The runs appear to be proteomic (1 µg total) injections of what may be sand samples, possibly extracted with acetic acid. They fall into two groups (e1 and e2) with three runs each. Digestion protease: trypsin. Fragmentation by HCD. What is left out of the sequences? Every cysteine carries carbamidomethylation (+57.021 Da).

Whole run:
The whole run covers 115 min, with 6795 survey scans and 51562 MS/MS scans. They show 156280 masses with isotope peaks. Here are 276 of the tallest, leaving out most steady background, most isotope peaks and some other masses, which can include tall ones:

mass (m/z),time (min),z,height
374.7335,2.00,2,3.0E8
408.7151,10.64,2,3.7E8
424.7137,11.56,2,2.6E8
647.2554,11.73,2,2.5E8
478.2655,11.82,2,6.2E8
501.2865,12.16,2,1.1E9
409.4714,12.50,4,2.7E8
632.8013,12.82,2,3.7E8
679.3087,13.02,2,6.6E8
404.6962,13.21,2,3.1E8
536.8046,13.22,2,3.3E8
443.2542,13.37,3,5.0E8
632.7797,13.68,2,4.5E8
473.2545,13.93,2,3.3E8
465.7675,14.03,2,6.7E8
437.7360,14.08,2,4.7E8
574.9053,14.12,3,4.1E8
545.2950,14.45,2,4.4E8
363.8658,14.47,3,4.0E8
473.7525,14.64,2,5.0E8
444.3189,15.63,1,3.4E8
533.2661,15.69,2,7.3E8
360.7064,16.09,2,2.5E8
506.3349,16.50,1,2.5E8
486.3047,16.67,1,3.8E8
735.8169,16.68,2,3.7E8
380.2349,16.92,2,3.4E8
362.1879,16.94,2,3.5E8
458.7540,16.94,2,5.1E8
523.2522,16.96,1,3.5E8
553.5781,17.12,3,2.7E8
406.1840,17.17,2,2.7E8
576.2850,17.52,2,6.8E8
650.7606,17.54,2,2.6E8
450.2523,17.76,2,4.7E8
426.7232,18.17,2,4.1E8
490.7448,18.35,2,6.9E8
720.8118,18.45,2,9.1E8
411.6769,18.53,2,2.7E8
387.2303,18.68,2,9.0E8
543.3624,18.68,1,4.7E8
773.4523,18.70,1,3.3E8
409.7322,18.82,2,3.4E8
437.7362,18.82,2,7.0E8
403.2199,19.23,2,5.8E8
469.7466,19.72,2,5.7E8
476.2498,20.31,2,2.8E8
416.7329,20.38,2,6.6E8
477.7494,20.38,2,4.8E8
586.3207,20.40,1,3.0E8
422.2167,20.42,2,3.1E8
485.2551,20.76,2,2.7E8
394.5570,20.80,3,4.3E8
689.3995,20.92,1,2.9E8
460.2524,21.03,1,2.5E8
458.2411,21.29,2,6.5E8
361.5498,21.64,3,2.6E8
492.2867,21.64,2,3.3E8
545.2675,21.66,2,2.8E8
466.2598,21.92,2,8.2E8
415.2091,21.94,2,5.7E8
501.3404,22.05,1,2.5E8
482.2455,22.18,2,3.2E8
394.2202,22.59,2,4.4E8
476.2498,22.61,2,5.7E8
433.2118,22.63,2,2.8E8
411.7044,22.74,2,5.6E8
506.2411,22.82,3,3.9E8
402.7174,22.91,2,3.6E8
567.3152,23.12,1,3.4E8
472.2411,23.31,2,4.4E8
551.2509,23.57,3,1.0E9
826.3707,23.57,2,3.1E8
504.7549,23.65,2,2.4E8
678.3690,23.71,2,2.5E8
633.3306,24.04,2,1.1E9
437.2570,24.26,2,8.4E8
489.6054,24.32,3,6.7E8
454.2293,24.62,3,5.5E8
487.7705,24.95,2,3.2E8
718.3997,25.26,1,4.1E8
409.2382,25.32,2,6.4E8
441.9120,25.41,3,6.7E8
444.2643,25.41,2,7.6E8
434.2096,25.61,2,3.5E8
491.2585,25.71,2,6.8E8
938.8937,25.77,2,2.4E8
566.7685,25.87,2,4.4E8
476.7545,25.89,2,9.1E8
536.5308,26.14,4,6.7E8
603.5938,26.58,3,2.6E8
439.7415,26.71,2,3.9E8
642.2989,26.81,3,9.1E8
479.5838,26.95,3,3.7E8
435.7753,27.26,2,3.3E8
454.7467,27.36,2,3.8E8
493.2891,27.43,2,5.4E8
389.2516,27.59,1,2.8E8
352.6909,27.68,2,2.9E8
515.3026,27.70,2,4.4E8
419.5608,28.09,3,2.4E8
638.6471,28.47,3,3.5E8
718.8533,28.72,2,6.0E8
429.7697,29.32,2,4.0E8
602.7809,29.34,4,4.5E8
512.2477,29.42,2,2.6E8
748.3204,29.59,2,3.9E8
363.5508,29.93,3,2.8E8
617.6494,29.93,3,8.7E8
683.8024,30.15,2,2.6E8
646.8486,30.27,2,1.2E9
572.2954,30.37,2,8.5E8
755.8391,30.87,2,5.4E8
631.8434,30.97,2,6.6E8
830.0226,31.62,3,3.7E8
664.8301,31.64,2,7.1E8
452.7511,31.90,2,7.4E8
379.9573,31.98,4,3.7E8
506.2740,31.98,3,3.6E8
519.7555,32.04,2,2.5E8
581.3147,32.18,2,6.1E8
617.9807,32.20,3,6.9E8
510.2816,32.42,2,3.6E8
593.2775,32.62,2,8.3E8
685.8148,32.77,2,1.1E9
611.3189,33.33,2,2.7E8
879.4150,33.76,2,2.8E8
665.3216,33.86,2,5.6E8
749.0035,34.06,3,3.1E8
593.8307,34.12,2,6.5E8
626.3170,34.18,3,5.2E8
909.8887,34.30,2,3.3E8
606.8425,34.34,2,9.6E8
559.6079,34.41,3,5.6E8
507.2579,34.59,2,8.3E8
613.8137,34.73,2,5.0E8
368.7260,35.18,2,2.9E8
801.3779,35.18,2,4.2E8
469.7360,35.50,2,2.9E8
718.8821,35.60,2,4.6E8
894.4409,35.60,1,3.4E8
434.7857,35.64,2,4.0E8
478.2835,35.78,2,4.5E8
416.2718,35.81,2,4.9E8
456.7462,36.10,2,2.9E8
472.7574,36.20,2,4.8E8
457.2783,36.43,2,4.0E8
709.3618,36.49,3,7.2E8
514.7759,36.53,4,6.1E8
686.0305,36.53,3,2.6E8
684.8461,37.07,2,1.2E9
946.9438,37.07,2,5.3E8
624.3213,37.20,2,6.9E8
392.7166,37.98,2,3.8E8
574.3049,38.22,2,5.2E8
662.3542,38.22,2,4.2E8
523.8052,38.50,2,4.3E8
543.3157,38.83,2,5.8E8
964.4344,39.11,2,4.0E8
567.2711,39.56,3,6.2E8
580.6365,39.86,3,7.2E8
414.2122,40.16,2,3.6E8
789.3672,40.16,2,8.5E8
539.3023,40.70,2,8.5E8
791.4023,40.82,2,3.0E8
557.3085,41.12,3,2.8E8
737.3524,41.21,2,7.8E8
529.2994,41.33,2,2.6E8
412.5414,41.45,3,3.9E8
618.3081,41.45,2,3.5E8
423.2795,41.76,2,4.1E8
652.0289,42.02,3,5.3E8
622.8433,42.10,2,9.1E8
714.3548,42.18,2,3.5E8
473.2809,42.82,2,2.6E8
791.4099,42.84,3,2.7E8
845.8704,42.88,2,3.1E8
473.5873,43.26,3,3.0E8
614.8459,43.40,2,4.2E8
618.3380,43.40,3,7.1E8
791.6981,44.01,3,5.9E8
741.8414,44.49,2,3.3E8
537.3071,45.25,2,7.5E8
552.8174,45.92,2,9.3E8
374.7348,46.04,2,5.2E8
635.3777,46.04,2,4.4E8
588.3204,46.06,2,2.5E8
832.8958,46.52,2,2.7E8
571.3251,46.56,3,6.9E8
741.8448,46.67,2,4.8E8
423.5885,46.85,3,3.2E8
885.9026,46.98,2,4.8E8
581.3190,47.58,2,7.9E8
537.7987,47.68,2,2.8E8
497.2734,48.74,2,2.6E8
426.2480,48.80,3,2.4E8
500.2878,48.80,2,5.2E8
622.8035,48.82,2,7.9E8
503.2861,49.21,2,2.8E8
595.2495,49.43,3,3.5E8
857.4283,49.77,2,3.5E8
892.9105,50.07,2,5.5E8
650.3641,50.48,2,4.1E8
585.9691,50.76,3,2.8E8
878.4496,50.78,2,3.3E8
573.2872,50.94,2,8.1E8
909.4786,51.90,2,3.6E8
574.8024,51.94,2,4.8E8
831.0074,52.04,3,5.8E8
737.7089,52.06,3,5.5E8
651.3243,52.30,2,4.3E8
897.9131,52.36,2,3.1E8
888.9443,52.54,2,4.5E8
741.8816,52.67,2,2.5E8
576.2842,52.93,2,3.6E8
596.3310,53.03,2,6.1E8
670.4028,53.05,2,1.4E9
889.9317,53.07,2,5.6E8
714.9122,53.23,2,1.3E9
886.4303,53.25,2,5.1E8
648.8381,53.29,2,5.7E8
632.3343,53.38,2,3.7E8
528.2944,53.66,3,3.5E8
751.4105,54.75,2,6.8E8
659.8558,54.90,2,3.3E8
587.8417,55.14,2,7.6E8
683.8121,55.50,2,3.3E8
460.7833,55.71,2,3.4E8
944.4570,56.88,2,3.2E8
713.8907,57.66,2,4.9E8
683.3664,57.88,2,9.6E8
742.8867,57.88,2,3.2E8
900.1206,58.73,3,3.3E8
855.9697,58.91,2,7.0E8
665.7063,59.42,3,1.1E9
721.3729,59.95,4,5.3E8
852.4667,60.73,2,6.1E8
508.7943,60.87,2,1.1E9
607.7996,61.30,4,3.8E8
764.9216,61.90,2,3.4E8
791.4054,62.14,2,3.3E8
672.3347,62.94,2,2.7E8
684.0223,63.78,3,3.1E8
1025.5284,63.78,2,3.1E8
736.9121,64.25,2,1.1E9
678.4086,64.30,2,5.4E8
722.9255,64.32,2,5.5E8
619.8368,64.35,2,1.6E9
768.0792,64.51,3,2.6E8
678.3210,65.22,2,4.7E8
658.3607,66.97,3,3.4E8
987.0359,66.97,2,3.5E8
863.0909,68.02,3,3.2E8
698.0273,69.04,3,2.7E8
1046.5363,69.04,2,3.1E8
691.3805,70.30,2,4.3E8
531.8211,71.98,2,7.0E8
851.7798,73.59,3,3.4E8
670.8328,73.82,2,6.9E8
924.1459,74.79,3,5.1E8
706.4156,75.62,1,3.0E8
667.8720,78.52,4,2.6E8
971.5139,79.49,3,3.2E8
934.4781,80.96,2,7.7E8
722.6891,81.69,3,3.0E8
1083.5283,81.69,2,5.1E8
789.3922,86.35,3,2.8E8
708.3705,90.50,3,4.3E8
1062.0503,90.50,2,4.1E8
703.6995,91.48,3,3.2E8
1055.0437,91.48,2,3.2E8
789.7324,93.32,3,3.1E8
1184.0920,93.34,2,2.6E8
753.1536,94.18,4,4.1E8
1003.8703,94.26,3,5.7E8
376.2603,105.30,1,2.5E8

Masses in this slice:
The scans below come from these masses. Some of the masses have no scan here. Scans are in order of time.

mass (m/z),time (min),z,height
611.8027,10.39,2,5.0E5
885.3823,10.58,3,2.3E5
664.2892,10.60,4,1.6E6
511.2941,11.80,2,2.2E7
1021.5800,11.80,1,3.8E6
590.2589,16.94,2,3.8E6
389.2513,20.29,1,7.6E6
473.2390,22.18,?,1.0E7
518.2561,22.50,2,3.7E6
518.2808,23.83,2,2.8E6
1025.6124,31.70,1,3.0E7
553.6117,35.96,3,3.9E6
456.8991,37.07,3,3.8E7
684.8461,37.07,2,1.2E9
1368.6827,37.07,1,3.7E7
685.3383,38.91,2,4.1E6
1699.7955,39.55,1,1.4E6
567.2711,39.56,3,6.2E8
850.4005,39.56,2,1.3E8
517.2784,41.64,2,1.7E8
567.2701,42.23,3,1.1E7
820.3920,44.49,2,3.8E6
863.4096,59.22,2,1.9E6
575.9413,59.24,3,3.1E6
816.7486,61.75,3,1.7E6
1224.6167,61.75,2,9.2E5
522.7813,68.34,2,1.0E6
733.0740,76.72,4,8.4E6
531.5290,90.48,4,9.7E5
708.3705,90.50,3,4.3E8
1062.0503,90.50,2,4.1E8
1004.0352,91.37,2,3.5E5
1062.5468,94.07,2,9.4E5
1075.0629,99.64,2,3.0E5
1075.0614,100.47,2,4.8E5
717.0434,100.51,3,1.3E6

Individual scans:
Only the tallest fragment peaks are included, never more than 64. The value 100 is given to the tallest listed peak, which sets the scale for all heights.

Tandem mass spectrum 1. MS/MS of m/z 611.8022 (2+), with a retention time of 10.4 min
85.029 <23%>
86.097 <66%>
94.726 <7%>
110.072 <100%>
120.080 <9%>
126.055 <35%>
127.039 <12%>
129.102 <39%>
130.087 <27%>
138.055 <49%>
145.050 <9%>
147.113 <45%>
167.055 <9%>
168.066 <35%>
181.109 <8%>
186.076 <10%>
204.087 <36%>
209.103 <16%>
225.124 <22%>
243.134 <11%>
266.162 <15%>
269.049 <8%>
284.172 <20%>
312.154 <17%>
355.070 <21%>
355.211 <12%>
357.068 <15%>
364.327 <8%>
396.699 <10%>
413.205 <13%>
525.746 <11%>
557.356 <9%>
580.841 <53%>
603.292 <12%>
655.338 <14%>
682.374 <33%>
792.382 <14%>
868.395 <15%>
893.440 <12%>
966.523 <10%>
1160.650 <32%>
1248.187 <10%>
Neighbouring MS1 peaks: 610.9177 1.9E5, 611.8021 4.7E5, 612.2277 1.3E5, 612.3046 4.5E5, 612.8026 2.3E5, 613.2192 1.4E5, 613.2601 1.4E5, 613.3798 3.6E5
Explained peaks: none
Call: unidentified

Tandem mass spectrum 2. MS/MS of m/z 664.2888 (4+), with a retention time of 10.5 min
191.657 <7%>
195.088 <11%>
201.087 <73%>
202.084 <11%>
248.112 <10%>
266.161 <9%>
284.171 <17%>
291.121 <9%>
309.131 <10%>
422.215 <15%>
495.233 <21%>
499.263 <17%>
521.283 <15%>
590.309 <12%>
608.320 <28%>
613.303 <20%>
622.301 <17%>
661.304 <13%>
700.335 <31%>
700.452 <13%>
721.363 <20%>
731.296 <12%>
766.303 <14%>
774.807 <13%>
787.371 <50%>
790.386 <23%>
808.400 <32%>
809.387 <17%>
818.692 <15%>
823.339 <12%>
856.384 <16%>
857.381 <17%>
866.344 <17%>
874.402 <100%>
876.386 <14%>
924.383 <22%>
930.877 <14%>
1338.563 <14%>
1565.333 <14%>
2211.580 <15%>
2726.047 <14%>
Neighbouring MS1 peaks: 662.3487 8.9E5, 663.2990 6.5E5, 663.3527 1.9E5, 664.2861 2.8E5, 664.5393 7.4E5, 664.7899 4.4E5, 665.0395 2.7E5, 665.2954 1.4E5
Explained peaks: {"284.171": "y2", "499.263": "y4", "613.303": "y5", "700.335": "y6", "787.371": "y7", "874.402": "y8", "731.296": "y13^2+", "774.807": "y14^2+", "818.692": "y23^3+", "201.087": "b2", "622.301": "b6", "721.363": "b7", "808.400": "b8", "266.161": "y2-H2O", "856.384": "y8-H2O", "857.381": "y8-NH3", "766.303": "y14-NH3^2+", "866.344": "y16-H2O^2+", "790.386": "b8-H2O", "195.088": "int(GH)", "202.084": "int(SN)", "309.131": "int(NGH)", "422.215": "int(LNGH)"}
Call: AELNGHVSPSNSDDNNESSSNSQHK
Probability correct: 99%

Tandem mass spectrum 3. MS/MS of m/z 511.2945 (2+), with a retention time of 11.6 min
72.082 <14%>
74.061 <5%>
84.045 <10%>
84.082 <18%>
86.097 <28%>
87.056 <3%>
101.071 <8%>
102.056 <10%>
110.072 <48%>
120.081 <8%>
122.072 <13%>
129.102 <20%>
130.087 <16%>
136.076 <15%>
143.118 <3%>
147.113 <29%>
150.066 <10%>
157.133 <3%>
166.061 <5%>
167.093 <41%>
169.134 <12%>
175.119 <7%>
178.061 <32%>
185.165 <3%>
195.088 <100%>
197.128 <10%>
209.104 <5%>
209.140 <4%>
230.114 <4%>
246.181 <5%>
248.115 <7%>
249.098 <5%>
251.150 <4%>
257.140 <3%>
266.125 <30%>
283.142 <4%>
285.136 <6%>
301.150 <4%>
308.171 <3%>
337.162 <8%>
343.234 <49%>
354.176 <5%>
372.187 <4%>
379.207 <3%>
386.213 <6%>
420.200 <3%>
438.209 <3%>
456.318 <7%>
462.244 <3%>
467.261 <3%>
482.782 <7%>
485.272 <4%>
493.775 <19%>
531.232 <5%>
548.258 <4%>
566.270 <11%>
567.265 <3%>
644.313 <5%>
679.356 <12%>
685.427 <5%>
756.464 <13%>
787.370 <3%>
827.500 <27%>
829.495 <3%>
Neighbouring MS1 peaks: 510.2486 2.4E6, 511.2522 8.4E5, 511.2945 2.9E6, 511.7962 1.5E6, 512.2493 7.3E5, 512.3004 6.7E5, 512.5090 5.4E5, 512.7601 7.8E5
Explained peaks: {"147.113": "y1", "246.181": "y2", "343.234": "y3", "456.318": "y4", "685.427": "y6", "756.464": "y7", "827.500": "y8", "482.782": "y9^2+", "195.088": "b2", "266.125": "b3", "337.162": "b4", "438.209": "b5", "566.270": "b6", "679.356": "b7", "129.102": "y1-H2O", "130.087": "y1-NH3", "248.115": "b3-H2O", "420.200": "b5-H2O", "548.258": "b6-H2O", "167.093": "a2", "169.134": "int(PV-CO)", "197.128": "int(PV)", "209.104": "int(HA)", "230.114": "int(TQ)", "283.142": "int(ATQ-H2O)", "301.150": "int(ATQ)", "372.187": "int(AATQ)", "72.082": "immonium V", "74.061": "immonium T", "84.045": "immonium Q-NH3", "84.082": "immonium K-NH3", "86.097": "immonium L/I", "101.071": "immonium Q", "110.072": "immonium H"}
Call: GHAATQLPVK
Probability correct: 99%

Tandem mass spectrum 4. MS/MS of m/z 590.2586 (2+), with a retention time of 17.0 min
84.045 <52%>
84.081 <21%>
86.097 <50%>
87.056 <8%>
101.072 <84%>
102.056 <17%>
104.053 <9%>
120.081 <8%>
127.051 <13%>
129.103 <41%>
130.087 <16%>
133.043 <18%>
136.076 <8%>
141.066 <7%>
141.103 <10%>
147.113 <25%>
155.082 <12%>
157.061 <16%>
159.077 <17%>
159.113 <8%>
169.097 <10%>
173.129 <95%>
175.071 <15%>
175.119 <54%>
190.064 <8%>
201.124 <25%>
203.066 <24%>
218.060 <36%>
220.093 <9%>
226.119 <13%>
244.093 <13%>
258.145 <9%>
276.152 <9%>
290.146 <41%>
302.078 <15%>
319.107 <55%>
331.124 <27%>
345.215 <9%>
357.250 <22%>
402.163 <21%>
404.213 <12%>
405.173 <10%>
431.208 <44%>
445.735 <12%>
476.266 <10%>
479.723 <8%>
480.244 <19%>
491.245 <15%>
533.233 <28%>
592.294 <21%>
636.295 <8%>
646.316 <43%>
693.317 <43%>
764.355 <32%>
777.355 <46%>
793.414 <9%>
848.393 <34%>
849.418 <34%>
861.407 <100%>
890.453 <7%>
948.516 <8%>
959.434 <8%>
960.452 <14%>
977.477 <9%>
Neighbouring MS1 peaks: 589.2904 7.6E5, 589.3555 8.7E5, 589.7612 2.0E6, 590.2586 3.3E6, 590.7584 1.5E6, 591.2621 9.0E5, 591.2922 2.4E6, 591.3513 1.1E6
Explained peaks: {"175.119": "y1", "476.266": "y4", "636.295": "y5", "693.317": "y6", "764.355": "y7", "861.407": "y8", "431.208": "y8^2+", "218.060": "b2", "319.107": "b3", "133.043": "a1", "190.064": "a2", "226.119": "int(PAG)", "104.053": "immonium M"}
Call: CGTPAGCAMVR
Probability correct: 99%

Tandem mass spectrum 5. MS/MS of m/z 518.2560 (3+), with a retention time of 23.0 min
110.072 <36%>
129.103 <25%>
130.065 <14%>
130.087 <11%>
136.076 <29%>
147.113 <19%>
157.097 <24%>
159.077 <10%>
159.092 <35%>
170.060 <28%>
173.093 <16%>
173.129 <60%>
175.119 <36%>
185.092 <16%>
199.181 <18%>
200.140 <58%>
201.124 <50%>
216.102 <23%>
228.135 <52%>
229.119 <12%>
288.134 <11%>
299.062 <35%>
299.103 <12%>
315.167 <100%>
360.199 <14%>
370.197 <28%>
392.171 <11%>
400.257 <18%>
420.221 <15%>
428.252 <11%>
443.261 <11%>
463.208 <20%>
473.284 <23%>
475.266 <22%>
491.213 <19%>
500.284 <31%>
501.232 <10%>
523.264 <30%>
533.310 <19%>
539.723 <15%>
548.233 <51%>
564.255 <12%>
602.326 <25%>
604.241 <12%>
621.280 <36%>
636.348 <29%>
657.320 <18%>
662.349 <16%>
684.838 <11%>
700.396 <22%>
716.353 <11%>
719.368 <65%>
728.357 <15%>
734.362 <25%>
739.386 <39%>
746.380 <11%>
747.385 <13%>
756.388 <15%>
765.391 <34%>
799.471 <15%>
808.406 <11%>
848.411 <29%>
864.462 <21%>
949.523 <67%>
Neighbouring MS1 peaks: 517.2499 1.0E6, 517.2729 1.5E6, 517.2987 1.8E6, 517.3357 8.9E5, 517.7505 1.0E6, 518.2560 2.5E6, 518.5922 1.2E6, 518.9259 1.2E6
Explained peaks: {"175.119": "y1", "473.284": "y4", "602.326": "y5", "739.386": "y6", "370.197": "y6^2+", "949.523": "y8", "475.266": "y8^2+", "684.838": "y13^2+", "728.357": "y14^2+", "185.092": "b2", "604.241": "b7", "157.097": "a2", "110.072": "immonium H"}
Call: PSGGSSMPIHEAINR
Probability correct: 99%

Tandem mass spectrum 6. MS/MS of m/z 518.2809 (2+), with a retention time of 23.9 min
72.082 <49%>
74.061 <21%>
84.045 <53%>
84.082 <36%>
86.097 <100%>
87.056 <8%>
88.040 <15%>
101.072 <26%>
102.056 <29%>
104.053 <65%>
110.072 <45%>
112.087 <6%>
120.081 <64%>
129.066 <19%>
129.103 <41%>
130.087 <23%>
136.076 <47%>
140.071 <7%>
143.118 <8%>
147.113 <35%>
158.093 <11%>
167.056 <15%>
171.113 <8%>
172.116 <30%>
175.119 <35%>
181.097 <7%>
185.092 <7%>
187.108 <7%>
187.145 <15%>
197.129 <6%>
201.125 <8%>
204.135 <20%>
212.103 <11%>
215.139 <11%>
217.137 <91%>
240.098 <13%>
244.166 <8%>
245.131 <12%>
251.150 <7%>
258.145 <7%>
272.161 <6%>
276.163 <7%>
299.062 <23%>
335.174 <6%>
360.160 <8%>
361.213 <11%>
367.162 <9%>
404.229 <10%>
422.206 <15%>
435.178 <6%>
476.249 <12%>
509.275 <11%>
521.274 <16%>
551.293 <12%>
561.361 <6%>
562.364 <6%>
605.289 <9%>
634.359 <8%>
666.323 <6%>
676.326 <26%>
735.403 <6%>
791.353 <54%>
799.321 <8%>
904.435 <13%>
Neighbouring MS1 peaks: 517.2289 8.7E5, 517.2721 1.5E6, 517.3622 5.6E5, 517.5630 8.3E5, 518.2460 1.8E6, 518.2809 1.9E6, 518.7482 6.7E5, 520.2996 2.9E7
Explained peaks: {"147.113": "y1", "204.135": "y2", "335.174": "y3", "422.206": "y4", "521.274": "y5", "634.359": "y6", "735.403": "y7", "129.103": "y1-H2O", "130.087": "y1-NH3", "187.108": "y2-NH3", "212.103": "b2-H2O", "101.072": "a1", "509.275": "p-H2O^2+", "72.082": "immonium V", "74.061": "immonium T", "84.045": "immonium Q-NH3", "84.082": "immonium K-NH3", "86.097": "immonium L/I", "104.053": "immonium M"}
Call: QTATLVSMGK
Probability correct: 99%

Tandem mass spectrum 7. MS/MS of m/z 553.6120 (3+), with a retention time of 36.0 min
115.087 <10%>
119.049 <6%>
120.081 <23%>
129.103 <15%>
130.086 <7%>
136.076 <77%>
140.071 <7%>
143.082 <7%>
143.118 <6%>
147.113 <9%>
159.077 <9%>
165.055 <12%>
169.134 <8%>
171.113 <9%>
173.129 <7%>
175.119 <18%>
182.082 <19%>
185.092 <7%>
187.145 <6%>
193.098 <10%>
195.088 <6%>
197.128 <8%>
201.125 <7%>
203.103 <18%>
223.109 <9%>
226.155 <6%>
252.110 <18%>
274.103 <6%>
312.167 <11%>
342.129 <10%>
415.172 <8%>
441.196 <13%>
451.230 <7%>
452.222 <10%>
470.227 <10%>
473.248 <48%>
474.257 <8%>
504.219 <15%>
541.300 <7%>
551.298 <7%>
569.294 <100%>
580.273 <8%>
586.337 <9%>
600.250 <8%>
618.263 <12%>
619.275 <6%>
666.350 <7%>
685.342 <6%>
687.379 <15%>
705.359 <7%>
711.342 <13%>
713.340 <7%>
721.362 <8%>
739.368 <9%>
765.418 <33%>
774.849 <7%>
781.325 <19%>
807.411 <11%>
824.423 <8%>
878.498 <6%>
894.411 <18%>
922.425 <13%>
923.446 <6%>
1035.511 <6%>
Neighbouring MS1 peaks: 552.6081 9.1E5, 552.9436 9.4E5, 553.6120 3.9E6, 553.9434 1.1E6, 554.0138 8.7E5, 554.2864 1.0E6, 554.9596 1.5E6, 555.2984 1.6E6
Explained peaks: {"182.082": "y1", "504.219": "y5", "618.263": "y6", "781.325": "y7", "894.411": "y8", "226.155": "b2", "470.227": "b4", "569.294": "b5", "666.350": "b6", "765.418": "b7", "878.498": "b8", "739.368": "b14^2+", "541.300": "a5", "169.134": "int(VP-CO)", "195.088": "int(HG)", "197.128": "int(VP)", "252.110": "int(NH)", "342.129": "int(PED)", "415.172": "int(YNH)", "441.196": "int(PEDV)", "136.076": "immonium Y"}
Call: KPEDVPVLYNHGGAY
Probability correct: 99%

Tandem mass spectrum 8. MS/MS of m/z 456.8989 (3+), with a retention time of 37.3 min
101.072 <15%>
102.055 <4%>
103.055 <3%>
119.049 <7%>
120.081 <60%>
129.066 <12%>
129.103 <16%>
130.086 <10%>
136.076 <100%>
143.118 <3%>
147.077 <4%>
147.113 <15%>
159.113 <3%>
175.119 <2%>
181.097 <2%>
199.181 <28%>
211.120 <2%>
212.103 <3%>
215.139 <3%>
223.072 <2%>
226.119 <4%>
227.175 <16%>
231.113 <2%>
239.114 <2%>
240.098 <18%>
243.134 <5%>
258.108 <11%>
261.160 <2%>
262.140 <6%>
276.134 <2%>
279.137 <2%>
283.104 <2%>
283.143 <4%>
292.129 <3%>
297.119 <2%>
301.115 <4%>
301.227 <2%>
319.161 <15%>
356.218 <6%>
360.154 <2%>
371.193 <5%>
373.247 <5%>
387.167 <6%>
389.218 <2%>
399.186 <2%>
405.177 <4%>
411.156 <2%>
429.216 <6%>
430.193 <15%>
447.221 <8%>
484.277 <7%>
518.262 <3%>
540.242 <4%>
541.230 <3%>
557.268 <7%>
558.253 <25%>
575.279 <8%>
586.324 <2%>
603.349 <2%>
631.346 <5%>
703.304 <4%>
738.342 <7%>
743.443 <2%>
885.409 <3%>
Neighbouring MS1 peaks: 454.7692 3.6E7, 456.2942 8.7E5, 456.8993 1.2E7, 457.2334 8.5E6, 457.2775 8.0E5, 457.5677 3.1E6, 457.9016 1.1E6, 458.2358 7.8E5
Explained peaks: {"147.113": "y1", "262.140": "y2", "319.161": "y3", "447.221": "y4", "575.279": "y5", "738.342": "y6", "885.409": "y7", "227.175": "b2", "356.218": "b3", "484.277": "b4", "631.346": "b5", "129.103": "y1-H2O", "130.086": "y1-NH3", "430.193": "y4-NH3", "557.268": "y5-H2O", "558.253": "y5-NH3", "279.137": "y5-H2O^2+", "199.181": "a2", "603.349": "a5", "215.139": "int(IE-CO)", "240.098": "int(EQ-H2O)", "243.134": "int(IE)", "258.108": "int(EQ)", "276.134": "int(QF)", "292.129": "int(YQ)", "301.115": "int(QGD)", "371.193": "int(IEQ)", "387.167": "int(EQF-H2O)", "405.177": "int(EQF)", "518.262": "int(IEQF)", "101.072": "immonium Q", "102.055": "immonium E", "120.081": "immonium F", "136.076": "immonium Y"}
Call: LIEQFYQQGDK
Probability correct: 99%

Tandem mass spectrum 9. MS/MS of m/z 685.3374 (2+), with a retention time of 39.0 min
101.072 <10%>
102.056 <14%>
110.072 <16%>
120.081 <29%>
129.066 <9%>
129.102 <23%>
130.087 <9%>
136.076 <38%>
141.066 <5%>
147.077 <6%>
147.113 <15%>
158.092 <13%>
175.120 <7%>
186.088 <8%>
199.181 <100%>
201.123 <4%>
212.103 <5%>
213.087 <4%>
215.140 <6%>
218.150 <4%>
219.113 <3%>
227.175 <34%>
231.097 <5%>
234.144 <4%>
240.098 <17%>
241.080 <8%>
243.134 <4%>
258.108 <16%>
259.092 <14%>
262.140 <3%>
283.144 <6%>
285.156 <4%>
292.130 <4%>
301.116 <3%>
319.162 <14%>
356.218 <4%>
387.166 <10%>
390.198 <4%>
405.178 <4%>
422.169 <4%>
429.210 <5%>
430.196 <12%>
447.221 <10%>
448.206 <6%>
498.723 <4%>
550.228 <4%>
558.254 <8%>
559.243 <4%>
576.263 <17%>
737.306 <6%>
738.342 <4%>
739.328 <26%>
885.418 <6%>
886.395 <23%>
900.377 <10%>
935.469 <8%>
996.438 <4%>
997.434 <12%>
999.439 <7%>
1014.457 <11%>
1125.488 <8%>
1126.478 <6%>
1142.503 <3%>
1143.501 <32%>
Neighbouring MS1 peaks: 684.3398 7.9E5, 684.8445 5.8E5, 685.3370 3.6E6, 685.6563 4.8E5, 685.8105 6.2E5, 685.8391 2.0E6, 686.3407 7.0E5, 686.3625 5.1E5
Relative to scan 8, the neutral mass is about 0.99 Da heavier. Shared peaks include scan 8's b2, b3, y1, y2, y3 and y4. Shifted by that mass: that scan's y5 to 576.263, y6 to 739.328, y7 to 886.395.
Explained peaks: {"147.113": "y1", "262.140": "y2", "319.162": "y3", "447.221": "y4", "576.263": "y5", "739.328": "y6", "886.395": "y7", "1014.457": "y8", "1143.501": "y9", "227.175": "b2", "356.218": "b3", "129.102": "y1-H2O", "130.087": "y1-NH3", "429.210": "y4-H2O", "430.196": "y4-NH3", "558.254": "y5-H2O", "996.438": "y8-H2O", "997.434": "y8-NH3", "498.723": "y8-H2O^2+", "1125.488": "y9-H2O", "1126.478": "y9-NH3", "199.181": "a2", "158.092": "int(QG-CO)", "186.088": "int(QG)", "215.140": "int(IE-CO)", "240.098": "int(EQ-H2O)", "243.134": "int(IE)", "258.108": "int(EQ)", "301.116": "int(QGD)", "387.166": "int(EQF-H2O)", "405.178": "int(EQF)", "101.072": "immonium Q", "102.056": "immonium E", "120.081": "immonium F", "136.076": "immonium Y"}
Call: LIEQFYQ[Deamidated]QGDK
Probability correct: 85%
Close rivals: LIEQFYQQ[Deamidated]GDK (15%)
Localization is not certain.

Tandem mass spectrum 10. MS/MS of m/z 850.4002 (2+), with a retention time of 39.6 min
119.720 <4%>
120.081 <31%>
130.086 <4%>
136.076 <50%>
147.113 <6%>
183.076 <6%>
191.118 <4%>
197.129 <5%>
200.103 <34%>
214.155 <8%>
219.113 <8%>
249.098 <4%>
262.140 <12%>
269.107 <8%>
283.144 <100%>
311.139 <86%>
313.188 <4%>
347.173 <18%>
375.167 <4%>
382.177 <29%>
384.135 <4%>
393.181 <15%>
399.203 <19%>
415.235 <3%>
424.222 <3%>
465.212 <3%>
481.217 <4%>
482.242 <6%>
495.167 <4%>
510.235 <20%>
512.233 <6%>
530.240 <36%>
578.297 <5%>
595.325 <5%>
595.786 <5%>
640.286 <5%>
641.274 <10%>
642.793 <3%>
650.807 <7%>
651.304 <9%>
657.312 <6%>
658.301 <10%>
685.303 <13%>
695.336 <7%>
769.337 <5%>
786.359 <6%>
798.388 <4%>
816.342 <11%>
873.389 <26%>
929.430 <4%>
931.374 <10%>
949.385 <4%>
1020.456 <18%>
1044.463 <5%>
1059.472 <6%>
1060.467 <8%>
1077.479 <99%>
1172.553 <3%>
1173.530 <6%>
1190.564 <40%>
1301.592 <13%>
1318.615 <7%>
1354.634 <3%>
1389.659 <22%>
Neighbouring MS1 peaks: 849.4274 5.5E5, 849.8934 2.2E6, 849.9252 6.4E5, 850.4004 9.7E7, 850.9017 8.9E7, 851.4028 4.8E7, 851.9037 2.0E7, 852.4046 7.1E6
Explained peaks: {"147.113": "y1", "262.140": "y2", "393.181": "y3", "530.240": "y4", "658.301": "y5", "786.359": "y6", "873.389": "y7", "1020.456": "y8", "1077.479": "y9", "1190.564": "y10", "595.786": "y10^2+", "1318.615": "y11", "1389.659": "y12", "695.336": "y12^2+", "311.139": "b2", "382.177": "b3", "510.235": "b4", "130.086": "y1-NH3", "375.167": "y3-H2O", "512.233": "y4-H2O", "640.286": "y5-H2O", "641.274": "y5-NH3", "769.337": "y6-NH3", "1059.472": "y9-H2O", "1172.553": "y10-H2O", "1173.530": "y10-NH3", "1301.592": "y11-NH3", "650.807": "y11-H2O^2+", "651.304": "y11-NH3^2+", "283.144": "a2", "482.242": "a4", "191.118": "int(FA-CO)", "200.103": "int(AQ)", "219.113": "int(FA)", "269.107": "int(HM)", "313.188": "int(AQI)", "347.173": "int(FAQ)", "384.135": "int(HMD)", "481.217": "int(SQQH)", "120.081": "immonium F", "136.076": "immonium Y", "1060.467": "y9-H2O isotope"}
Call: YFAQIGFSQQHMDK
Probability correct: 99%

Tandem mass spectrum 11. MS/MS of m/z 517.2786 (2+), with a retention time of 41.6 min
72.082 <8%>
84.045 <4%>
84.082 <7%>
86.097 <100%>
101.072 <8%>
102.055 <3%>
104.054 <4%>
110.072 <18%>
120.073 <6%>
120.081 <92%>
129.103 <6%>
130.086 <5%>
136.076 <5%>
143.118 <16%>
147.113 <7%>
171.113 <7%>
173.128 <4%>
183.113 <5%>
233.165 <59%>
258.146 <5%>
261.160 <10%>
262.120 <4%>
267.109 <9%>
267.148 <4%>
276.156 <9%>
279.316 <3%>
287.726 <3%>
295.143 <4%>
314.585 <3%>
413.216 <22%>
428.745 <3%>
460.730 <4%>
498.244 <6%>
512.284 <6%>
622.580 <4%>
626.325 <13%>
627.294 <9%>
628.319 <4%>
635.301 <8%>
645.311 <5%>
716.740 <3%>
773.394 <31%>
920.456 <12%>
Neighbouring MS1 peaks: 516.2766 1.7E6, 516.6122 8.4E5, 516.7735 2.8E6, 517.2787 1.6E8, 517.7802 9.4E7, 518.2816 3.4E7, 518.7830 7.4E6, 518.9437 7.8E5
Explained peaks: {"147.113": "y1", "276.156": "y2", "413.216": "y3", "512.284": "y4", "626.325": "y5", "773.394": "y6", "920.456": "y7", "460.730": "y7^2+", "261.160": "b2", "129.103": "y1-H2O", "130.086": "y1-NH3", "258.146": "y2-H2O", "233.165": "a2", "262.120": "int(FN)", "267.109": "int(HE)", "267.148": "int(FF-CO)", "295.143": "int(FF)", "498.244": "int(FNVH)", "72.082": "immonium V", "84.045": "immonium E-H2O", "84.082": "immonium K-NH3", "86.097": "immonium L/I", "102.055": "immonium E", "110.072": "immonium H", "120.081": "immonium F"}
Call: LFFNVHEK
Probability correct: 99%

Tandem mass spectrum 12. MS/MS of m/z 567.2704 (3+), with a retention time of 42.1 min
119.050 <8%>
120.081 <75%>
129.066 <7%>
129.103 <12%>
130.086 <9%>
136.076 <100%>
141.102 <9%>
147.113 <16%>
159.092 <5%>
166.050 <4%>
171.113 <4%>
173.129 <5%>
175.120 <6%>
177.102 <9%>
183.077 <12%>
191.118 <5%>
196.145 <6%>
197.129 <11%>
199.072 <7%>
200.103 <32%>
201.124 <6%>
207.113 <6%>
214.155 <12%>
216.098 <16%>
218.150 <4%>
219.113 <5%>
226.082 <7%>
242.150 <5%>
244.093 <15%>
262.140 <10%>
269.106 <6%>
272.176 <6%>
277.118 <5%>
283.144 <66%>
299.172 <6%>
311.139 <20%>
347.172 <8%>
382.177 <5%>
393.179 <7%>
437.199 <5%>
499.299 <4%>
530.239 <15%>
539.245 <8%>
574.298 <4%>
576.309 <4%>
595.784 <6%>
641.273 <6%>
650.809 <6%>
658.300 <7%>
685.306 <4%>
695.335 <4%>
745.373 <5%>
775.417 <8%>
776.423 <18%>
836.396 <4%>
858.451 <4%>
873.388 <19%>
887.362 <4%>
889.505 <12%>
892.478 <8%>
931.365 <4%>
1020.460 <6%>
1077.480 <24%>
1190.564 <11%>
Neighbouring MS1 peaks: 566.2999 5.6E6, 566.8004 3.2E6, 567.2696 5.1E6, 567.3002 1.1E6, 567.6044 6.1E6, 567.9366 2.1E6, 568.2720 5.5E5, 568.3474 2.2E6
Same neutral mass as scan 10, at another charge, but 2 min later. Recurring here: scan 10's y4, y5, y7, y8, y9, y10, y10^2+ and y12^2+.
Explained peaks: {"147.113": "y1", "262.140": "y2", "393.179": "y3", "530.239": "y4", "658.300": "y5", "873.388": "y7", "437.199": "y7^2+", "1020.460": "y8", "1077.480": "y9", "539.245": "y9^2+", "1190.564": "y10", "595.784": "y10^2+", "695.335": "y12^2+", "311.139": "b2", "382.177": "b3", "129.103": "y1-H2O", "130.086": "y1-NH3", "641.273": "y5-NH3", "650.809": "y11-H2O^2+", "283.144": "a2", "171.113": "int(IG)", "191.118": "int(FA-CO)", "200.103": "int(AQ)", "214.155": "int(QI-CO)", "216.098": "int(SQ)", "219.113": "int(FA)", "242.150": "int(QI)", "269.106": "int(HM)", "299.172": "int(QIG)", "347.172": "int(FAQ)", "120.081": "immonium F", "136.076": "immonium Y"}
Call: YFAQIGFSQQHMDK
Probability correct: 99%

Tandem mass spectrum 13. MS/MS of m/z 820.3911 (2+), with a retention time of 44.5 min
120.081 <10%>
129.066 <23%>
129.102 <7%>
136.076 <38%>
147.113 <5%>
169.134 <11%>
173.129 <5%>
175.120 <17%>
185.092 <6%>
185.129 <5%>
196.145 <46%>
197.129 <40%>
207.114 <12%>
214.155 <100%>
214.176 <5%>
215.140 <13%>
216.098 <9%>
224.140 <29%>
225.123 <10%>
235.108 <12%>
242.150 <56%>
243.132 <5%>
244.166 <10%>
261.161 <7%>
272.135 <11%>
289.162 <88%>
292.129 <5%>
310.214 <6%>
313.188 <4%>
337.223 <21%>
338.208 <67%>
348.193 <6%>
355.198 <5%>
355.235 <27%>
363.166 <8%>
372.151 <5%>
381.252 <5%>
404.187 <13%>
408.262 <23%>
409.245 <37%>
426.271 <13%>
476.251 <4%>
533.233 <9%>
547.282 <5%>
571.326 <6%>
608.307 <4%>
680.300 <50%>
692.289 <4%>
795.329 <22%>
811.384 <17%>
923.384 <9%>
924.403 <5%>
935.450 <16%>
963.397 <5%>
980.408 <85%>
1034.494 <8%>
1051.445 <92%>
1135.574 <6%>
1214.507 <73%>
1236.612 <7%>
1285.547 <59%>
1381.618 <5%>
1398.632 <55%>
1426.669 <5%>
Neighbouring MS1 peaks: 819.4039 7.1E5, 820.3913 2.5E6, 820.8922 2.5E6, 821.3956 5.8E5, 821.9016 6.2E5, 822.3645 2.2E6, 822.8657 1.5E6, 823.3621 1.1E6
Explained peaks: {"175.120": "y1", "289.162": "y2", "404.187": "y3", "533.233": "y4", "680.300": "y5", "795.329": "y6", "923.384": "y7", "980.408": "y8", "1051.445": "y9", "1214.507": "y10", "1285.547": "y11", "1398.632": "y12", "242.150": "b2", "355.235": "b3", "426.271": "b4", "272.135": "y2-NH3", "224.140": "b2-H2O", "225.123": "b2-NH3", "337.223": "b3-H2O", "338.208": "b3-NH3", "408.262": "b4-H2O", "409.245": "b4-NH3", "571.326": "b5-H2O", "214.155": "a2", "811.384": "p-H2O^2+", "129.066": "int(AG)", "185.129": "int(LA)", "207.114": "int(AY-CO)", "235.108": "int(AY)", "292.129": "int(YAG)", "348.193": "int(LAY)", "363.166": "int(AYAG)", "372.151": "int(AGQD)", "120.081": "immonium F", "136.076": "immonium Y"}
Call: QILAYAGQDFEDNR
Probability correct: 99%

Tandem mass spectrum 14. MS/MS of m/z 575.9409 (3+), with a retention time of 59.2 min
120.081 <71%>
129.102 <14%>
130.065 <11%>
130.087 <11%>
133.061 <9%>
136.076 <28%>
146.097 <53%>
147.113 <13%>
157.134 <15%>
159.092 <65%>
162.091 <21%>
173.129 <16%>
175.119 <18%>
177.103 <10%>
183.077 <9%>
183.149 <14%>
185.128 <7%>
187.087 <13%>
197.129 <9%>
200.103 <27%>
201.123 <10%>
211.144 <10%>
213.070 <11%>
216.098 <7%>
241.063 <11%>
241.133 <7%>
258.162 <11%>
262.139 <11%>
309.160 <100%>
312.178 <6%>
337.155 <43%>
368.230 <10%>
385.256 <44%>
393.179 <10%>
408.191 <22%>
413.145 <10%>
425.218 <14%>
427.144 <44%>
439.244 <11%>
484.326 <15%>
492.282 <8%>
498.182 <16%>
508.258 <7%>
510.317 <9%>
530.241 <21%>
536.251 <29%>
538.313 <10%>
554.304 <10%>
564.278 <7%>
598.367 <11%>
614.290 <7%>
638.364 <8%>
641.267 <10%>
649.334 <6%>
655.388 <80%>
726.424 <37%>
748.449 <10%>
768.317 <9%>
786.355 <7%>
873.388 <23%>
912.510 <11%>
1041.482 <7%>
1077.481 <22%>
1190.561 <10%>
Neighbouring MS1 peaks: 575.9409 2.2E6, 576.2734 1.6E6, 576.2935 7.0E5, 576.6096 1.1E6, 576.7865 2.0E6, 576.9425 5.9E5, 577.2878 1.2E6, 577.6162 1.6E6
Relative to scan 12, the neutral mass is about 26.01 Da heavier. Recurring here: scan 12's y1, y2, y3, y4, y7, y9 and y10. Moved by the same mass: scan 12's b2 to 337.155, b3 to 408.191.
Explained peaks: {"147.113": "y1", "262.139": "y2", "393.179": "y3", "530.241": "y4", "786.355": "y6", "873.388": "y7", "1077.481": "y9", "1190.561": "y10", "337.155": "b2", "408.191": "b3", "536.251": "b4", "649.334": "b5", "129.102": "y1-H2O", "130.087": "y1-NH3", "641.267": "y5-NH3", "162.091": "a1", "309.160": "a2", "508.258": "a4", "120.081": "immonium F", "136.076": "immonium Y"}
Call: [Delta:H(2)C(2)]-YFAQIGFSQQHMDK
Probability correct: 85%

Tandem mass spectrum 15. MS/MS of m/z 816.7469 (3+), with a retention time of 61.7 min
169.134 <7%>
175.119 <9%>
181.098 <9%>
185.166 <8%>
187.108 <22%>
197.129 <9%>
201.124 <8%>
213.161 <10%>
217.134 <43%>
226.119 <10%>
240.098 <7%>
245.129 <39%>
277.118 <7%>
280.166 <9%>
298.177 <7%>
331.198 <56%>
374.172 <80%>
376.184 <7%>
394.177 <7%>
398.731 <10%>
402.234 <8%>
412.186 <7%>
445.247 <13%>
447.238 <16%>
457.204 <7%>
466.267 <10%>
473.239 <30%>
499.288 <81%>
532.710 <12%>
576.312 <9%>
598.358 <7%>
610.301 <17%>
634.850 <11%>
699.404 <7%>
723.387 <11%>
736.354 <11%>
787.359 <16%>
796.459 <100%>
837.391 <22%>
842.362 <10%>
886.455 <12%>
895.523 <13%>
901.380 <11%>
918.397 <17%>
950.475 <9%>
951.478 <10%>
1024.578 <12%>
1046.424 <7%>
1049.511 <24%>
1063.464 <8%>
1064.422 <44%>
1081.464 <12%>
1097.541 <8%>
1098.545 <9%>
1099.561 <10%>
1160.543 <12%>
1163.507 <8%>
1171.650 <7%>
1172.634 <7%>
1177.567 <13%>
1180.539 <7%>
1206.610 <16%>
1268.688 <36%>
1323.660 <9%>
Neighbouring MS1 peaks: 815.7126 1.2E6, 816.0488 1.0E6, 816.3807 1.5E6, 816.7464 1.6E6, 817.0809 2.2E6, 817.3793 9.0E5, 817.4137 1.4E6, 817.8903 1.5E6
Explained peaks: {"331.198": "y3", "402.234": "y4", "499.288": "y5", "598.358": "y6", "699.404": "y7", "796.459": "y8", "398.731": "y8^2+", "895.523": "y9", "1024.578": "y10", "1171.650": "y11", "1268.688": "y12", "634.850": "y12^2+", "201.124": "b2", "787.359": "b7", "918.397": "b8", "1081.464": "b9", "1180.539": "b10", "901.380": "b8-NH3", "1063.464": "b9-H2O", "1064.422": "b9-NH3", "1163.507": "b10-NH3", "169.134": "int(VP-CO)", "197.129": "int(VP)", "217.134": "int(PF-CO)", "245.129": "int(PF)", "277.118": "int(FE)", "280.166": "int(VPT-H2O)", "298.177": "int(VPT)", "374.172": "int(PFE)", "376.184": "int(FEV)", "394.177": "int(MYV)", "466.267": "int(PTVPA)", "473.239": "int(VPFE)"}
Call: VTQQTNDMYVPFEVPTVPAPSK
Probability correct: 99%

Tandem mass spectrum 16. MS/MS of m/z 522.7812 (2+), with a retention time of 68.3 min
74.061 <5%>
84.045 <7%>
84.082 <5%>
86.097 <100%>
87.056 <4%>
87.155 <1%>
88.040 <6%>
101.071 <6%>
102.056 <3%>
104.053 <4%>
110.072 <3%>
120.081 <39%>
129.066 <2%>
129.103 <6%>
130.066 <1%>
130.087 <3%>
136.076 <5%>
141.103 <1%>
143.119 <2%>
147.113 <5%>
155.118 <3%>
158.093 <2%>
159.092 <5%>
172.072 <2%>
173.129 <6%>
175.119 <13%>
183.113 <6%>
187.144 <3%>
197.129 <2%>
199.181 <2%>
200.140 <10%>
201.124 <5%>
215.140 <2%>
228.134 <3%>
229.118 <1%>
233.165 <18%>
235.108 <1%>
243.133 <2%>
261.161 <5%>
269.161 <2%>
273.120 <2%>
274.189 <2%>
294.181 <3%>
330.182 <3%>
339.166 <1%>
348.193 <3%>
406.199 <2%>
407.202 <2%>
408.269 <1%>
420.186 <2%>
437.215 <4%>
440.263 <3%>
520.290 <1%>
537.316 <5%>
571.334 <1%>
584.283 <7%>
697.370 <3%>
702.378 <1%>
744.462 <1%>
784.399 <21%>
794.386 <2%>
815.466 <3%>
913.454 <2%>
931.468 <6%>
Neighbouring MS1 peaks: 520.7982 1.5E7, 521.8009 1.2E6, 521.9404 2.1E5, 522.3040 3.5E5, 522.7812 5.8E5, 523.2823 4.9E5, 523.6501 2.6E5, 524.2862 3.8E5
Explained peaks: {"175.119": "y1", "437.215": "y3", "584.283": "y4", "697.370": "y5", "784.399": "y6", "931.468": "y7", "261.161": "b2", "348.193": "b3", "158.093": "y1-NH3", "273.120": "y2-NH3", "420.186": "y3-NH3", "913.454": "y7-H2O", "330.182": "b3-H2O", "233.165": "a2", "173.129": "int(SL-CO)", "183.113": "int(SL-H2O)", "201.124": "int(SL)", "235.108": "int(FS)", "86.097": "immonium L/I", "88.040": "immonium D", "120.081": "immonium F"}
Call: IFSLFFDR
Probability correct: 99%

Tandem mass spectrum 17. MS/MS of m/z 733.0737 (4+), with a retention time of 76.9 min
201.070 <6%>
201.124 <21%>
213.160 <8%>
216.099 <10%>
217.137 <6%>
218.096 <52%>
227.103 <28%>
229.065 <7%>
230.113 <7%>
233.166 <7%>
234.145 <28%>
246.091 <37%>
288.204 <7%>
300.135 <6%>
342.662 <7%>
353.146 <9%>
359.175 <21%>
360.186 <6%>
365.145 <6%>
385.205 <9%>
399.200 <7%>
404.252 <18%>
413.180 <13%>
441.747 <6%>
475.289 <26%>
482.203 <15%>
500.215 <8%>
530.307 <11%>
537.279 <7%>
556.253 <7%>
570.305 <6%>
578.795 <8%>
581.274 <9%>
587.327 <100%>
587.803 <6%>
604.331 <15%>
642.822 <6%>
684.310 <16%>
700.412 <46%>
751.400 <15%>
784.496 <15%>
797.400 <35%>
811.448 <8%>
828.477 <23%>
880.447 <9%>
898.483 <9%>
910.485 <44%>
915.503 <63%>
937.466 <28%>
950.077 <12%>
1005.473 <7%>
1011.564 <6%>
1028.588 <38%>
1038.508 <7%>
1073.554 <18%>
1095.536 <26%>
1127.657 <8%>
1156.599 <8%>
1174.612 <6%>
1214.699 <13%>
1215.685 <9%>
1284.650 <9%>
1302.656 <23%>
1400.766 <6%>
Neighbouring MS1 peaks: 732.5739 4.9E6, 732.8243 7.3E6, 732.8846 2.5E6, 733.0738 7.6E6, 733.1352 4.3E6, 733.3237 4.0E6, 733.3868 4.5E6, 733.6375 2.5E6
Explained peaks: none
Call: unidentified
Part of the spectrum fits: M[Oxidation]SALHQIIYTQPEWSVLSQIGNQLR (4+), giving y2 288.204, y4 530.307, b5 556.253, y5 587.327, b6 684.310, y6 700.412, b7 797.400, b8 910.485, y8 915.503, y9 1028.588, y10 1127.657, b11 1302.656, y12 1400.766

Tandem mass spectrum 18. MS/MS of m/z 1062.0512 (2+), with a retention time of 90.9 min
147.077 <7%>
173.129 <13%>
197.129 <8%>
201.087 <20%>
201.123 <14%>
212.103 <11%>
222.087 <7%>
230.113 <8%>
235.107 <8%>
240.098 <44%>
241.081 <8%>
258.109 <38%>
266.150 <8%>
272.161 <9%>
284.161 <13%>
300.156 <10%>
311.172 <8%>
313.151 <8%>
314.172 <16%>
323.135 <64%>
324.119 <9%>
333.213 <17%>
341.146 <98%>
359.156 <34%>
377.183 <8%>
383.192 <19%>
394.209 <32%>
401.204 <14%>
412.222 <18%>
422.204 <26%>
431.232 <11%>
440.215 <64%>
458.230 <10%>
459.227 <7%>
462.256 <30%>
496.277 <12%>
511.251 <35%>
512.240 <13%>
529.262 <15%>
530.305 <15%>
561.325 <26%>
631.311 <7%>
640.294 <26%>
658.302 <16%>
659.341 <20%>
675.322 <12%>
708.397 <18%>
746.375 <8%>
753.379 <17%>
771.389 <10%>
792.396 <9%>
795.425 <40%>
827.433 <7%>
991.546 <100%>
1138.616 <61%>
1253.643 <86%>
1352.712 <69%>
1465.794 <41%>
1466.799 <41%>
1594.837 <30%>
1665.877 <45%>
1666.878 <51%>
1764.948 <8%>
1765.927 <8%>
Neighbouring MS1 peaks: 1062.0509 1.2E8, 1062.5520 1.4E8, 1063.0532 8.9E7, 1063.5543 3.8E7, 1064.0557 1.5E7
Explained peaks: {"333.213": "y3", "462.256": "y4", "561.325": "y5", "708.397": "y6", "795.425": "y7", "991.546": "y9", "496.277": "y9^2+", "1138.616": "y10", "1253.643": "y11", "1352.712": "y12", "1465.794": "y13", "1594.837": "y14", "1665.877": "y15", "1764.948": "y16", "258.109": "b2", "359.156": "b3", "458.230": "b4", "529.262": "b5", "658.302": "b6", "771.389": "b7", "240.098": "b2-H2O", "241.081": "b2-NH3", "341.146": "b3-H2O", "440.215": "b4-H2O", "511.251": "b5-H2O", "512.240": "b5-NH3", "640.294": "b6-H2O", "753.379": "b7-H2O", "230.113": "a2", "173.129": "int(TV-CO)", "197.129": "int(PV)", "201.087": "int(AE)", "201.123": "int(TV)", "235.107": "int(SF)", "266.150": "int(PVS-H2O)", "272.161": "int(TVA)", "284.161": "int(PVS)", "300.156": "int(VAE)", "314.172": "int(AEL)", "401.204": "int(TVAE)", "431.232": "int(FPVS)", "459.227": "int(VDFP)", "659.341": "int(PVSFVE)", "1466.799": "y13 isotope", "1666.878": "y15 isotope"}
Call: EQTVAELVDFPVSFVESVK
Probability correct: 99%

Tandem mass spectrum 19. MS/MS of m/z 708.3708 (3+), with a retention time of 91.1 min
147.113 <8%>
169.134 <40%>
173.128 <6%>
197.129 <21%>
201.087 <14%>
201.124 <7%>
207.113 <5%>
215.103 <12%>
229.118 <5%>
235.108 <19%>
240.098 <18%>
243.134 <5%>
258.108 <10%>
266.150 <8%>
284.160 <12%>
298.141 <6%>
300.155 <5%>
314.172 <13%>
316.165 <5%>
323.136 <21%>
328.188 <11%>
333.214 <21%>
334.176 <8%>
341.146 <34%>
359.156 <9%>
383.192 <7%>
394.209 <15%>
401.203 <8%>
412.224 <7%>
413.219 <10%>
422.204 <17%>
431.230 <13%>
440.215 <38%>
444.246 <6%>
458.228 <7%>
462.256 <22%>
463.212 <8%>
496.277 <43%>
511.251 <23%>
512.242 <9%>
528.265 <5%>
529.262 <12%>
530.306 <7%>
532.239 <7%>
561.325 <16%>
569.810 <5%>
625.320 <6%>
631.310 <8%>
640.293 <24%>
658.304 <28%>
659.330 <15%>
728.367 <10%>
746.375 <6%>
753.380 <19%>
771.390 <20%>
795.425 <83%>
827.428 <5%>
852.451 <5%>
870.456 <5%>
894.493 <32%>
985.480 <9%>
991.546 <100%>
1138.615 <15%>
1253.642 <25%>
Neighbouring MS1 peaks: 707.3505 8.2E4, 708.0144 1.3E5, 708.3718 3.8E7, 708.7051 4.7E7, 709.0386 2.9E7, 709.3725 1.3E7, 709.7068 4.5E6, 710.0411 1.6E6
Same neutral mass as scan 18, at another charge and at about the same time. Shared peaks include that scan's y3, y4, y5, y7, y9, y9^2+, y10 and y11.
Explained peaks: {"147.113": "y1", "333.214": "y3", "462.256": "y4", "561.325": "y5", "795.425": "y7", "894.493": "y8", "991.546": "y9", "496.277": "y9^2+", "1138.615": "y10", "569.810": "y10^2+", "1253.642": "y11", "258.108": "b2", "359.156": "b3", "458.228": "b4", "529.262": "b5", "658.304": "b6", "771.390": "b7", "870.456": "b8", "985.480": "b9", "444.246": "y4-H2O", "240.098": "b2-H2O", "341.146": "b3-H2O", "440.215": "b4-H2O", "511.251": "b5-H2O", "640.293": "b6-H2O", "753.380": "b7-H2O", "852.451": "b8-H2O", "169.134": "int(PV-CO)", "173.128": "int(TV-CO)", "197.129": "int(PV)", "201.087": "int(AE)", "201.124": "int(TV)", "207.113": "int(SF-CO)", "215.103": "int(VD)", "229.118": "int(VE)", "235.108": "int(SF)", "243.134": "int(EL)", "266.150": "int(PVS-H2O)", "284.160": "int(PVS)", "300.155": "int(VAE)", "314.172": "int(AEL)", "316.165": "int(VSF-H2O)", "328.188": "int(LVD)", "334.176": "int(VSF)", "401.203": "int(TVAE)", "431.230": "int(FPVS)"}
Call: EQTVAELVDFPVSFVESVK
Probability correct: 99%

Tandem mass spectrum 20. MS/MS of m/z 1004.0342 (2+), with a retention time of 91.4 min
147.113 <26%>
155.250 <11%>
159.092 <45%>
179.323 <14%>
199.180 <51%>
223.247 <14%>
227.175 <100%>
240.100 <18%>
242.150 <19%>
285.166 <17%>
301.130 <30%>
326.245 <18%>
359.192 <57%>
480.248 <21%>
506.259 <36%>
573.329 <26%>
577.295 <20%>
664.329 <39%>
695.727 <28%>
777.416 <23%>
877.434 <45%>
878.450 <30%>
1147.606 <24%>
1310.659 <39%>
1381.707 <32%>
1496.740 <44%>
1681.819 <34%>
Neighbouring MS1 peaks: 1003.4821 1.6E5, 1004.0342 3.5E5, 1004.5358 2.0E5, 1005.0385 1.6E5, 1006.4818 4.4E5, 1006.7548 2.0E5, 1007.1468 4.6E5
Explained peaks: {"147.113": "y1", "359.192": "y3", "506.259": "y4", "577.295": "y5", "664.329": "y6", "777.416": "y7", "1147.606": "y10", "1310.659": "y11", "1381.707": "y12", "1681.819": "y14", "227.175": "b2", "326.245": "b3", "199.180": "a2", "301.130": "int(WN)", "159.092": "immonium W"}
Call: ILVWNAYQELLSAFPDK
Probability correct: 99%

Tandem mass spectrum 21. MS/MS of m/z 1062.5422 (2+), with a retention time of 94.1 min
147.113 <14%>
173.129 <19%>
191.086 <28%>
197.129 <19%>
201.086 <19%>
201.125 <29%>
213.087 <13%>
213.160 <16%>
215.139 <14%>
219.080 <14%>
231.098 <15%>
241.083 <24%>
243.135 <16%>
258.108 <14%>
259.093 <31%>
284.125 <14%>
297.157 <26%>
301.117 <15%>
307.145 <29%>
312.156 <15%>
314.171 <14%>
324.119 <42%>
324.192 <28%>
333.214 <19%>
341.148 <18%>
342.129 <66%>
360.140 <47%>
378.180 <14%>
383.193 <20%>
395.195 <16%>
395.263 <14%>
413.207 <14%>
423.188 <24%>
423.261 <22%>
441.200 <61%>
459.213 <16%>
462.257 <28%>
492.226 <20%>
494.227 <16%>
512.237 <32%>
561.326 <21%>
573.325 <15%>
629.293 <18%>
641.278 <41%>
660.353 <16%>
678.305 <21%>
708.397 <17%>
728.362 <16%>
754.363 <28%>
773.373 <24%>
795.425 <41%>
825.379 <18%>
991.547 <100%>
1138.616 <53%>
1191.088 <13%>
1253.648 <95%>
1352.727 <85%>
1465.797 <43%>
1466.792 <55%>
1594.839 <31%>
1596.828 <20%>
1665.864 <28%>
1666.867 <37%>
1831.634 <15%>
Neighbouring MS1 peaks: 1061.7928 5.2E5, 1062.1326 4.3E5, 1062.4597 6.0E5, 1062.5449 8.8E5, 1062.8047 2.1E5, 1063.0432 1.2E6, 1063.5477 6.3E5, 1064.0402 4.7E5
Relative to scan 19, the neutral mass is about 0.98 Da heavier. Shared peaks include that scan's y1, y3, y4, y5, y7, y9, y10 and y11. Moved by the same mass: that scan's b2 to 259.093, b3 to 360.140, b4 to 459.213.
Explained peaks: {"147.113": "y1", "333.214": "y3", "462.257": "y4", "561.326": "y5", "708.397": "y6", "795.425": "y7", "991.547": "y9", "1138.616": "y10", "1253.648": "y11", "1465.797": "y13", "1594.839": "y14", "1665.864": "y15", "259.093": "b2", "360.140": "b3", "459.213": "b4", "241.083": "b2-H2O", "342.129": "b3-H2O", "441.200": "b4-H2O", "512.237": "b5-H2O", "641.278": "b6-H2O", "754.363": "b7-H2O", "231.098": "a2", "173.129": "int(TV-CO)", "197.129": "int(PV)", "201.086": "int(AE)", "201.125": "int(TV)", "213.160": "int(LV)", "215.139": "int(EL-CO)", "243.135": "int(EL)", "314.171": "int(AEL)", "1466.792": "y13 isotope", "1666.867": "y15 isotope"}
Call: EQ[Deamidated]TVAELVDFPVSFVESVK
Probability correct: 95%

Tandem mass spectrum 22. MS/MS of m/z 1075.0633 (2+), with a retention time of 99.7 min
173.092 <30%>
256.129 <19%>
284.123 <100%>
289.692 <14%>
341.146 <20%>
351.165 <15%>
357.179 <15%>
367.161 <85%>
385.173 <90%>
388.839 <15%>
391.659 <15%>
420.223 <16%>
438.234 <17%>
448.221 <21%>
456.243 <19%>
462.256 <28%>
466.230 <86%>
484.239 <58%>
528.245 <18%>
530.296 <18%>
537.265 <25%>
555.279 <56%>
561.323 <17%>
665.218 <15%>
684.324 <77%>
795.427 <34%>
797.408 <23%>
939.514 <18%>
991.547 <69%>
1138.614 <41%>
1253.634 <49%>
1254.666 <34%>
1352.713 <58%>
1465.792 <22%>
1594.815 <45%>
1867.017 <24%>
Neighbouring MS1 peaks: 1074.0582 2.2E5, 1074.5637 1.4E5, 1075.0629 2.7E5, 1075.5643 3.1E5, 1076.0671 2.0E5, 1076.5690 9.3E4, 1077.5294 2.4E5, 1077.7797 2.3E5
Against scan 19, this peptide measures about 26.02 Da heavier. Recurring here: that scan's y4, y5, y7, y9, y10 and y11. Moved by the same mass: that scan's b2 to 284.123, b3 to 385.173, b4 to 484.239, b5 to 555.279, b6 to 684.324.
Explained peaks: {"462.256": "y4", "561.323": "y5", "795.427": "y7", "991.547": "y9", "1138.614": "y10", "1253.634": "y11", "1352.713": "y12", "1465.792": "y13", "1594.815": "y14", "284.123": "b2", "385.173": "b3", "484.239": "b4", "555.279": "b5", "684.324": "b6", "797.408": "b7", "367.161": "b3-H2O", "466.230": "b4-H2O", "537.265": "b5-H2O", "256.129": "a2", "357.179": "a3", "456.243": "a4", "530.296": "int(PVSFV)"}
Call: [Delta:H(2)C(2)]-EQTVAELVDFPVSFVESVK
Probability correct: 90%

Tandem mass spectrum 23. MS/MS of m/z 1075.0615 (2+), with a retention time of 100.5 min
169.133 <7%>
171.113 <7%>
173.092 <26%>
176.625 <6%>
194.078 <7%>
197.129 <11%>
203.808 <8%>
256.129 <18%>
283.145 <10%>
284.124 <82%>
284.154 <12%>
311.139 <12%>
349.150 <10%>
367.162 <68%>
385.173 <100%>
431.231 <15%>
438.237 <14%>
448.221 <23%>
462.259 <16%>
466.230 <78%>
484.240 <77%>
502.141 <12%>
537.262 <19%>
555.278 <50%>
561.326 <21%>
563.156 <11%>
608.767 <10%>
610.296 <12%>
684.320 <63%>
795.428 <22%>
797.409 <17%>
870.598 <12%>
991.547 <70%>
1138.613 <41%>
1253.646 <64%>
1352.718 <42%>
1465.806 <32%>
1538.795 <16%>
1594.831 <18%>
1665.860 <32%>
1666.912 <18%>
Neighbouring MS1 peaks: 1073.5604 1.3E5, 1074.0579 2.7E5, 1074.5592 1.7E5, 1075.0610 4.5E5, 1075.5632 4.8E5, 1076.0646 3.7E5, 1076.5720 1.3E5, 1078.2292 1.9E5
The same precursor as scan 22. The peaks in common include scan 22's y5, y7, y9, y10, y11, y12, y13 and y14.
Explained peaks: {"462.259": "y4", "561.326": "y5", "795.428": "y7", "991.547": "y9", "1138.613": "y10", "1253.646": "y11", "1352.718": "y12", "1465.806": "y13", "1594.831": "y14", "1665.860": "y15", "284.124": "b2", "385.173": "b3", "484.240": "b4", "555.278": "b5", "684.320": "b6", "797.409": "b7", "367.162": "b3-H2O", "466.230": "b4-H2O", "537.262": "b5-H2O", "256.129": "a2", "169.133": "int(PV-CO)", "171.113": "int(VA)", "197.129": "int(PV)", "431.231": "int(FPVS)"}
Call: [Delta:H(2)C(2)]-EQTVAELVDFPVSFVESVK
Probability correct: 90%

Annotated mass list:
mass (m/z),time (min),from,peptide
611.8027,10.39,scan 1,unlabelled
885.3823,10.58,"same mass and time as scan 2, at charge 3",AELNGHVSPSNSDDNNESSSNSQHK
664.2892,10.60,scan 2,AELNGHVSPSNSDDNNESSSNSQHK
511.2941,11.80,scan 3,GHAATQLPVK
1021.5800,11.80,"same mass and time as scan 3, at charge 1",GHAATQLPVK
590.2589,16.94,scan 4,CGTPAGCAMVR
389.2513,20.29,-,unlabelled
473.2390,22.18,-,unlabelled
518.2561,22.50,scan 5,PSGGSSMPIHEAINR
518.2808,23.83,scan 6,QTATLVSMGK
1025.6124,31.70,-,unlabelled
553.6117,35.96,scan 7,KPEDVPVLYNHGGAY
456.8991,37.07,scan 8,LIEQFYQQGDK
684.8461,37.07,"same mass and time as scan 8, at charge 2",LIEQFYQQGDK
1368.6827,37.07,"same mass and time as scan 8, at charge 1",LIEQFYQQGDK
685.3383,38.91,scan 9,LIEQFYQ[Deamidated]QGDK (site uncertain)
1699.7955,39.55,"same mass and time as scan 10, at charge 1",YFAQIGFSQQHMDK
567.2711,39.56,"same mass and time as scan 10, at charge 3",YFAQIGFSQQHMDK
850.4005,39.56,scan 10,YFAQIGFSQQHMDK
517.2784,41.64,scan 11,LFFNVHEK
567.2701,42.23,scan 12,YFAQIGFSQQHMDK
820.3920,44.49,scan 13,QILAYAGQDFEDNR
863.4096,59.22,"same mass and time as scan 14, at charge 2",[Delta:H(2)C(2)]-YFAQIGFSQQHMDK
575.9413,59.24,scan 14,[Delta:H(2)C(2)]-YFAQIGFSQQHMDK
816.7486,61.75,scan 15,VTQQTNDMYVPFEVPTVPAPSK
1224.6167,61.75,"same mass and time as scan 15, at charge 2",VTQQTNDMYVPFEVPTVPAPSK
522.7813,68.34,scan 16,IFSLFFDR
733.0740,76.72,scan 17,unlabelled
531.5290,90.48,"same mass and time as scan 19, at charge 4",EQTVAELVDFPVSFVESVK
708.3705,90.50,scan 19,EQTVAELVDFPVSFVESVK
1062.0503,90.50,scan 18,EQTVAELVDFPVSFVESVK
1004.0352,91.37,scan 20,ILVWNAYQELLSAFPDK
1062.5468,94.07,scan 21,EQ[Deamidated]TVAELVDFPVSFVESVK
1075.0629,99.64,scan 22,[Delta:H(2)C(2)]-EQTVAELVDFPVSFVESVK
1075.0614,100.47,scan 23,[Delta:H(2)C(2)]-EQTVAELVDFPVSFVESVK
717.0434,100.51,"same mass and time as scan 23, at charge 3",[Delta:H(2)C(2)]-EQTVAELVDFPVSFVESVK